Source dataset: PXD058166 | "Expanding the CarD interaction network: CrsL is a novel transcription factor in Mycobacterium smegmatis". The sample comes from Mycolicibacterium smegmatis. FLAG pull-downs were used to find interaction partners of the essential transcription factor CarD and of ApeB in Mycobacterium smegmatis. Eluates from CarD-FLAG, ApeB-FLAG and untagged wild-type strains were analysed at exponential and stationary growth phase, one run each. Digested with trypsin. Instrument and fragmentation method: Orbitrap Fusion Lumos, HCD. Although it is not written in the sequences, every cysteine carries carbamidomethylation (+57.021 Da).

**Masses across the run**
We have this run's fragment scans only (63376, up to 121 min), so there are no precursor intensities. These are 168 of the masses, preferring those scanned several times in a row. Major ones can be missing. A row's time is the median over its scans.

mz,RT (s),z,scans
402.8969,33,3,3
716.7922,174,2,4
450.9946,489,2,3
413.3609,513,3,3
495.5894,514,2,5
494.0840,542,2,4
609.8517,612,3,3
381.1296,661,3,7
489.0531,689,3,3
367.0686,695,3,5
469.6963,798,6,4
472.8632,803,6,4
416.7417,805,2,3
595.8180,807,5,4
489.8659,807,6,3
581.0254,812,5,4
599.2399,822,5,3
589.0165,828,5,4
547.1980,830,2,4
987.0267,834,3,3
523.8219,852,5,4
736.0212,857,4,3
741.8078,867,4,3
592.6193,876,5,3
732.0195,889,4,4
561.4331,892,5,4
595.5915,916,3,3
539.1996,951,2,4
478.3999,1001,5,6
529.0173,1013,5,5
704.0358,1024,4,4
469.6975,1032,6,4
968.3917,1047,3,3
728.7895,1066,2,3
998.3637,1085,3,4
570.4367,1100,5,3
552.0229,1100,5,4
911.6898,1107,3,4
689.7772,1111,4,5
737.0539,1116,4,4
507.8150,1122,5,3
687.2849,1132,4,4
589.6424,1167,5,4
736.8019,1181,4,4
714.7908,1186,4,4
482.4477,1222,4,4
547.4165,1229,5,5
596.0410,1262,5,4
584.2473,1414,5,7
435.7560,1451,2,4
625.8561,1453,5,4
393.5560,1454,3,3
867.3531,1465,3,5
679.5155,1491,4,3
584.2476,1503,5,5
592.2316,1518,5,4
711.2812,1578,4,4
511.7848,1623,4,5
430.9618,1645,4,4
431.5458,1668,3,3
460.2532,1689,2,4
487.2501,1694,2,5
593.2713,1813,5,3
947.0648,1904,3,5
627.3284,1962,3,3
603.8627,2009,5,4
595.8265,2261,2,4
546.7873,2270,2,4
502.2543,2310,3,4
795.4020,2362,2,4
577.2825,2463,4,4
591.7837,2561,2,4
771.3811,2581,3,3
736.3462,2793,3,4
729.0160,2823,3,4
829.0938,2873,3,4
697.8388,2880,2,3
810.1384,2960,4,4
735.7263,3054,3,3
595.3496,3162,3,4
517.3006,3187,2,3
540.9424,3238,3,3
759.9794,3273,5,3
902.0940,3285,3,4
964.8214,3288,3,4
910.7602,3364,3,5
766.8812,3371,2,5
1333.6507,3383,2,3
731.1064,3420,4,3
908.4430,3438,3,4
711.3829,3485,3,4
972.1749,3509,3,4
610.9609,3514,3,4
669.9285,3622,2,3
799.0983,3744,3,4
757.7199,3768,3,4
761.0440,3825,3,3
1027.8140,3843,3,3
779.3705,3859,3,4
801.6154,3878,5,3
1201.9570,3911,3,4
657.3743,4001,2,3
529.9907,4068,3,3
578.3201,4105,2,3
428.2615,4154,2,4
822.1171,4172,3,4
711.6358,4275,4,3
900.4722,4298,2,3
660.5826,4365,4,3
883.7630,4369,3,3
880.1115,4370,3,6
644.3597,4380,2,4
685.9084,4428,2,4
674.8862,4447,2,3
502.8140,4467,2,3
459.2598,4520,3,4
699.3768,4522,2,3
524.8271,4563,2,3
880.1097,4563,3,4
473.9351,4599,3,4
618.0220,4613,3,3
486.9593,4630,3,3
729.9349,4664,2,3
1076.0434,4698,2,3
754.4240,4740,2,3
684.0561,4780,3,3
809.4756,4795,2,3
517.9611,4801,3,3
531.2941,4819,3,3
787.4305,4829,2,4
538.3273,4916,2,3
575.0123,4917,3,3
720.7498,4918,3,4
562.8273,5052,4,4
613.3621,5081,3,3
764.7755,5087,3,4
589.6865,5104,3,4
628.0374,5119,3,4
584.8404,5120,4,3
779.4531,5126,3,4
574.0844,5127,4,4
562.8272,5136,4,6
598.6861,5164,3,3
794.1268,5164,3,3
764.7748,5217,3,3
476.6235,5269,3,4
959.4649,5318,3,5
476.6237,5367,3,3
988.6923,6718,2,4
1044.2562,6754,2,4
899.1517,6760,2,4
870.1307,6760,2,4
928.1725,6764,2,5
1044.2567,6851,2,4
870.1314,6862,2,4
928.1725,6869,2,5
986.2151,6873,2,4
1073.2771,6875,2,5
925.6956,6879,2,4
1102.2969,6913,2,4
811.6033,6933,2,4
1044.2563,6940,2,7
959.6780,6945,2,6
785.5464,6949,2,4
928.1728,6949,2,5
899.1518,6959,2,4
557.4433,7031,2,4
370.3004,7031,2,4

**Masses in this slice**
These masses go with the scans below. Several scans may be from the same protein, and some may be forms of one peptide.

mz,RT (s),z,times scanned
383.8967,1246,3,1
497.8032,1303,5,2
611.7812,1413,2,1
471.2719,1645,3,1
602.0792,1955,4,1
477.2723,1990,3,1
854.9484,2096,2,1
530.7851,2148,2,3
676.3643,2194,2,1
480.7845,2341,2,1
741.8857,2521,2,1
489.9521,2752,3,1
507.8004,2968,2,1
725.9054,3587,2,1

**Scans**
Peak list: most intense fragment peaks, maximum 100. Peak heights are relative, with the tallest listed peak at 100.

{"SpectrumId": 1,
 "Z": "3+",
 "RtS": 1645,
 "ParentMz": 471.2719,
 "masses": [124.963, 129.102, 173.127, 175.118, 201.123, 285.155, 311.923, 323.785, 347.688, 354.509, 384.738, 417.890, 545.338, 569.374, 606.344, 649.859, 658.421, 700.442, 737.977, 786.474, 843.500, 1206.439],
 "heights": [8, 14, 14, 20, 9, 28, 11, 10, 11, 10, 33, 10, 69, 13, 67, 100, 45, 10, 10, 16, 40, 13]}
ID: LSGQRVDSPLALR [0.90]
From: Hydrolase, alpha/beta fold family protein (MSMEG_1352, A0QS51)
Fragment matches: 173.127 (a2); 175.118 (y1); 201.123 (b2); 569.374 (y5); 606.344 (y11++); 649.859 (y12++)
Likely co-fragmented peptide: VGQISAVIR, charge 2, m/z 471.79; its peaks: 285.155 (b3); 545.338 (y5); 658.421 (y6); 786.474 (y7); 843.500 (y8)

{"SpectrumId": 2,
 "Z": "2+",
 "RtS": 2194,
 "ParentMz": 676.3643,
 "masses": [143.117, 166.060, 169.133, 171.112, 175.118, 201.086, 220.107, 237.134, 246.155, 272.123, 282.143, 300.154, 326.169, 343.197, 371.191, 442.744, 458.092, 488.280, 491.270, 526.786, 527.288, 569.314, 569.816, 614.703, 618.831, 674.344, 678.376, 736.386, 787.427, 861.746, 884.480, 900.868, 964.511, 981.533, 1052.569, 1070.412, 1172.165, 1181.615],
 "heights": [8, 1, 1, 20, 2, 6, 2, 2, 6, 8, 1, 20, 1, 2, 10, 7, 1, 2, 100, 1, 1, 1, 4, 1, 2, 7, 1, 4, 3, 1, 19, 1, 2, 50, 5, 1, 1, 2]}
ID: VAEAPPIGELEAR [0.99]
From: Probable cytochrome c oxidase subunit 1 (ctaD, I7F7E6)
Fragment matches: 143.117 (a2); 171.112 (b2); 175.118 (y1); 201.086 (internal AE); 246.155 (y2); 272.123 (internal AEA); 282.143 (b3-H2O); 300.154 (b3); 343.197 (a4); 371.191 (b4); 442.744 (y8++); 488.280 (y4); 491.270 (y9++); 526.786 (y10++); 527.288 (y10++ isotope); 674.344 (y6); 678.376 (b7); 787.427 (y7); 884.480 (y8); 964.511 (y9-NH3); 981.533 (y9); 1052.569 (y10); 1181.615 (y11)

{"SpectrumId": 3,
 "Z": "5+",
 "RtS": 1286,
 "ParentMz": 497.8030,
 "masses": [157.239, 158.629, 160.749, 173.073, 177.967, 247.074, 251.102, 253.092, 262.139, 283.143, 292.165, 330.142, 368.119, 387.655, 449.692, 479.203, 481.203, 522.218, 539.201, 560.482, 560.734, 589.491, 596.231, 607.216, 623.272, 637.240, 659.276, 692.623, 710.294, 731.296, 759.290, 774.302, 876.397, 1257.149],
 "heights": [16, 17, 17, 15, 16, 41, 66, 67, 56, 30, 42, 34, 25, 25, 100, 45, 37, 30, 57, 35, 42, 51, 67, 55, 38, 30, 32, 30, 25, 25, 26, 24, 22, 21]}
ID: no peptide assigned

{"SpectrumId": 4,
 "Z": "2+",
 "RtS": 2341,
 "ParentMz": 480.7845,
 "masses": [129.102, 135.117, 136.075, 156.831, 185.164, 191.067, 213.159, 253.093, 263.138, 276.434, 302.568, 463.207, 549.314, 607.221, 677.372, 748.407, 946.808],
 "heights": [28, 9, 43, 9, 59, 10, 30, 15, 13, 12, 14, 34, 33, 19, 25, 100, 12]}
ID: LVAGAFGLGR [0.85]; or something else [0.15]
From: DNA helicase (MSMEI_1217, I7FFQ2)
Fragment matches: 185.164 (a2); 213.159 (b2); 549.314 (y5); 677.372 (y7); 748.407 (y8)

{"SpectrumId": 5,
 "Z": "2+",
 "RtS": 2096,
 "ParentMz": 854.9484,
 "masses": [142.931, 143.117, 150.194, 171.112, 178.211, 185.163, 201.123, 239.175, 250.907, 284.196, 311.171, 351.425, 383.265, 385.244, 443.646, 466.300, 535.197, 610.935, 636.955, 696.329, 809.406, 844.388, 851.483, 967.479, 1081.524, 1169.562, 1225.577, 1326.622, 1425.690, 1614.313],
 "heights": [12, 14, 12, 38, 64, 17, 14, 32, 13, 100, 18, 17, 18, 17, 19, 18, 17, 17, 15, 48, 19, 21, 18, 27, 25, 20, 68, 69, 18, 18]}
ID: VAIVTGSNTGLGYETAR [0.99]
From: Short chain dehydrogenase (MSMEG_0863, A0QQS8)
Fragment matches: 143.117 (a2); 171.112 (b2); 201.123 (internal VT); 284.196 (b3); 383.265 (b4); 385.244 (internal AIVT); 466.300 (b5-H2O); 696.329 (y6); 809.406 (y7); 967.479 (y9); 1081.524 (y10); 1225.577 (y12); 1326.622 (y13); 1425.690 (y14)

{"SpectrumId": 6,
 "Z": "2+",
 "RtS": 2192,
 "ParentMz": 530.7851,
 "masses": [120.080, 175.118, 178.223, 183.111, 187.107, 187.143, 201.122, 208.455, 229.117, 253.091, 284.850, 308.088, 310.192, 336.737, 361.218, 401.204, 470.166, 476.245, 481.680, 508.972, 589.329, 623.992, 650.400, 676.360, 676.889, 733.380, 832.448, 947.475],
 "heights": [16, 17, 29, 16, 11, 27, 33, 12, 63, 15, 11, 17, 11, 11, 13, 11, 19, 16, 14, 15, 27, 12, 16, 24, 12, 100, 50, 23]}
ID: LDVGSLDSVR [0.99]
From: Short chain dehydrogenase (MSMEG_0863, A0QQS8)
Fragment matches: 175.118 (y1); 187.107 (internal SV); 201.122 (a2); 229.117 (b2); 361.218 (y3); 476.245 (y4); 589.329 (y5); 676.360 (y6); 733.380 (y7); 832.448 (y8); 947.475 (y9)

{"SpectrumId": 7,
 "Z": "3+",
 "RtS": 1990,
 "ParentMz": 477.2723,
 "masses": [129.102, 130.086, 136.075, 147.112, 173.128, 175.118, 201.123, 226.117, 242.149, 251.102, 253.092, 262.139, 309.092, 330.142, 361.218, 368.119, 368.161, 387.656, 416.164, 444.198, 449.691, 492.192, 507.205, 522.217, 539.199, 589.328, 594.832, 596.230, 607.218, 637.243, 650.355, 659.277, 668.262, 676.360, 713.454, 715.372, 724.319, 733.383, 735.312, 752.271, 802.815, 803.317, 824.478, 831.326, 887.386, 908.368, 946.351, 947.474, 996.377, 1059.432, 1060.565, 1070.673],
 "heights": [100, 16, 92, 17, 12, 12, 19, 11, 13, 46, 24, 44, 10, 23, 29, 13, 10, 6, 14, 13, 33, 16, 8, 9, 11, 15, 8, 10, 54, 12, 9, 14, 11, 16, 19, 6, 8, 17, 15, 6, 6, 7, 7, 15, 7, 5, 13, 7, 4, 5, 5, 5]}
Relative to scan 6, this peptide measures about 369.24 Da heavier. Shared peaks include that scan's y1, y3, y5, y6, y7 and y9.
ID: LQKLDVGSLDSVR [0.99]
From: Short chain dehydrogenase (MSMEG_0863, A0QQS8)
Fragment matches: 175.118 (y1); 242.149 (b2); 361.218 (y3); 589.328 (y5); 594.832 (y11++); 676.360 (y6); 715.372 (y7-H2O); 733.383 (y7); 947.474 (y9); 1060.565 (y10)

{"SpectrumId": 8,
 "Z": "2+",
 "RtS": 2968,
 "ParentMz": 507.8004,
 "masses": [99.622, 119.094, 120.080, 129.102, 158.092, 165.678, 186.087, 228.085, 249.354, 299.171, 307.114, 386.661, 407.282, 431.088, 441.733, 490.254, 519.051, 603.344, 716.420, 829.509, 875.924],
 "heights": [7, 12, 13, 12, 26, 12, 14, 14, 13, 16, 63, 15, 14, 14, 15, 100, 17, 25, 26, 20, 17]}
ID: NALLDLSLR [0.90]
From: DNA helicase (MSMEI_1217, I7FFQ2)
Fragment matches: 158.092 (a2); 186.087 (b2); 299.171 (b3); 603.344 (y5); 716.420 (y6); 829.509 (y7)

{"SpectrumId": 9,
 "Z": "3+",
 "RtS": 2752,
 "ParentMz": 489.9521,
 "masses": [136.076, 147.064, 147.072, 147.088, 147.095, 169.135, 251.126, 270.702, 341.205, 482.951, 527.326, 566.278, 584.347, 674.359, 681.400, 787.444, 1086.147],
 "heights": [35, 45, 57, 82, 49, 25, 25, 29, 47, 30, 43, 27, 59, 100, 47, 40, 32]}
ID: AGFRIEIPGPALAR [0.90]
From: DNA helicase (MSMEI_1217, I7FFQ2)
Fragment matches: 341.205 (y7++); 527.326 (y5); 584.347 (y6); 674.359 (b6); 681.400 (y7); 787.444 (b7)

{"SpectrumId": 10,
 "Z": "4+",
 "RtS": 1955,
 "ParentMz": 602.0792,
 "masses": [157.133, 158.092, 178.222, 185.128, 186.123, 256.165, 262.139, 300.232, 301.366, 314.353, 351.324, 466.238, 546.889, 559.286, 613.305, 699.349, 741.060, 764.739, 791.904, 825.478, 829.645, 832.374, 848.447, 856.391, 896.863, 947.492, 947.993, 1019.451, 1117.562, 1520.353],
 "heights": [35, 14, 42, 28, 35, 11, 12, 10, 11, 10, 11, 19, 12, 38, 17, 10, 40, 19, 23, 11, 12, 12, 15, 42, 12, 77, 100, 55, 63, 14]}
ID: LAAAGKPTISVAAHPGLSNTELMR [0.90]
From: Short chain dehydrogenase (MSMEG_0863, A0QQS8)
Fragment matches: 157.133 (a2); 158.092 (y1-NH3); 185.128 (b2); 186.123 (internal GK); 256.165 (b3); 466.238 (y13+++); 559.286 (y10++); 741.060 (y22+++); 764.739 (y23+++); 791.904 (y15++); 848.447 (y16++); 947.492 (y18++); 947.993 (y18++ isotope); 1117.562 (y10)

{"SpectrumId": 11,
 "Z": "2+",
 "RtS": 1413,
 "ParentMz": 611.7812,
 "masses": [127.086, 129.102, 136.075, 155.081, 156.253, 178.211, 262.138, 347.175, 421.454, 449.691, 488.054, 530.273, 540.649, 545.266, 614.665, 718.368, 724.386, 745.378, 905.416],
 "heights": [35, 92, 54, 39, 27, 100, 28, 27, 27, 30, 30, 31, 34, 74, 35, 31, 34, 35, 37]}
ID: GPYCSLPDSAR [0.90]
From: Sec-independent protein translocase protein TatC (tatC, I7GCD3)
Fragment matches: 127.086 (a2); 136.075 (imm. Y); 155.081 (b2); 545.266 (y5); 745.378 (y7); 905.416 (y8)

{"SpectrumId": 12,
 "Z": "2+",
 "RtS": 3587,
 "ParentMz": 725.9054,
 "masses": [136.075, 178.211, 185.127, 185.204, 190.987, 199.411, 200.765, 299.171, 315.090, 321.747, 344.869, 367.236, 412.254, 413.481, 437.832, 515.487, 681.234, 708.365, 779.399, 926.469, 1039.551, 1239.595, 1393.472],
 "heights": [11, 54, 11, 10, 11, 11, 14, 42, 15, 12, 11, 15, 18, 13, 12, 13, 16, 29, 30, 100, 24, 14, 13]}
ID: LANLLFAYELQR [0.99]
From: Short chain dehydrogenase (MSMEG_0863, A0QQS8)
Fragment matches: 136.075 (imm. Y); 185.127 (b2); 299.171 (b3); 412.254 (b4); 708.365 (y5); 779.399 (y6); 926.469 (y7); 1039.551 (y8)

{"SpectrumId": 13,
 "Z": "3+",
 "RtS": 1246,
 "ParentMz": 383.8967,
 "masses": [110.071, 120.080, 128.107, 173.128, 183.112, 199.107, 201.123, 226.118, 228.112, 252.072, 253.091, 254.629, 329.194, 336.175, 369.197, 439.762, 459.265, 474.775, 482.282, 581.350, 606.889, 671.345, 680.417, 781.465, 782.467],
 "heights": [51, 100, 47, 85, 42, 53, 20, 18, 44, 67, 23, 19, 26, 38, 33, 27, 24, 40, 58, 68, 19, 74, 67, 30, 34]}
ID: VTAPTVVIHGR [0.99]
From: Hydrolase, alpha/beta fold family protein (MSMEG_1352, A0QS51)
Fragment matches: 110.071 (imm. H); 173.128 (a2); 183.112 (b2-H2O); 199.107 (internal PT); 201.123 (b2); 369.197 (y3); 439.762 (y8++); 482.282 (y4); 581.350 (y5); 680.417 (y6); 781.465 (y7)

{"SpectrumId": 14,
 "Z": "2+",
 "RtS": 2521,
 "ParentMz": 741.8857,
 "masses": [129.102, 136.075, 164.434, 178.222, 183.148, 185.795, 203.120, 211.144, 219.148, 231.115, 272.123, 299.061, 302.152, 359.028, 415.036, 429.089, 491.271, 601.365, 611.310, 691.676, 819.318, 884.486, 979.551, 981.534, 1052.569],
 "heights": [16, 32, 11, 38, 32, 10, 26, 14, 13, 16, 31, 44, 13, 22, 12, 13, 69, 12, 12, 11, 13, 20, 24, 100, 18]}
Relative to scan 2, the neutral mass is about 131.04 Da heavier. Shared peaks include scan 2's y8, y9, y9++ and y10. Moved by the same mass: that scan's b2 to 302.152 (b3 here).
ID: MVAEAPPIGELEAR [0.90]
From: Probable cytochrome c oxidase subunit 1 (ctaD, I7F7E6)
Fragment matches: 183.148 (internal PI-CO); 203.120 (a2); 211.144 (internal PI); 231.115 (b2); 272.123 (internal AEA); 302.152 (b3); 491.271 (y9++); 884.486 (y8); 981.534 (y9); 1052.569 (y10)

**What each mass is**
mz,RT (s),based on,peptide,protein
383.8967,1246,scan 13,VTAPTVVIHGR,"Hydrolase, alpha/beta fold family protein (A0QS51)"
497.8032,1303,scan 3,not assigned,-
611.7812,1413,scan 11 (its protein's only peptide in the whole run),GPYCSLPDSAR,tatC (rests on one peptide)
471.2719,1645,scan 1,LSGQRVDSPLALR,"Hydrolase, alpha/beta fold family protein (A0QS51)"
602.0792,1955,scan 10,LAAAGKPTISVAAHPGLSNTELMR,Short chain dehydrogenase (A0QQS8)
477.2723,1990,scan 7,LQKLDVGSLDSVR,Short chain dehydrogenase (A0QQS8)
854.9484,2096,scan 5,VAIVTGSNTGLGYETAR,Short chain dehydrogenase (A0QQS8)
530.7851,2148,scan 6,LDVGSLDSVR,Short chain dehydrogenase (A0QQS8)
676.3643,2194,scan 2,VAEAPPIGELEAR,ctaD
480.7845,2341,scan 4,LVAGAFGLGR,DNA helicase (I7FFQ2)
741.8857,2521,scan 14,MVAEAPPIGELEAR,ctaD
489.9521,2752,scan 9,AGFRIEIPGPALAR,DNA helicase (I7FFQ2)
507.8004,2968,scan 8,NALLDLSLR,DNA helicase (I7FFQ2)
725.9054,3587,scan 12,LANLLFAYELQR,Short chain dehydrogenase (A0QQS8)

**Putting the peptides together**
- Scans 1 and 13: 2 peptides of Hydrolase, alpha/beta fold family protein (MSMEG_1352, A0QS51). These scans cover residues 74-86 and 243-253 of its 305 residues.
- Scans 2 and 14: 2 peptides of Probable cytochrome c oxidase subunit 1 (ctaD, I7F7E6). These scans cover residues 1-14 of its 582 residues.
- Scans 4, 8 and 9: 3 peptides of DNA helicase (MSMEI_1217, I7FFQ2). These scans cover residues 562-570, 580-593 and 1992-2001 of its 2122 residues.
- Scans 5, 6, 7, 10 and 12: 5 peptides of Short chain dehydrogenase (MSMEG_0863, A0QQS8). These scans cover residues 19-35, 72-84, 184-195 and 197-220 of its 307 residues.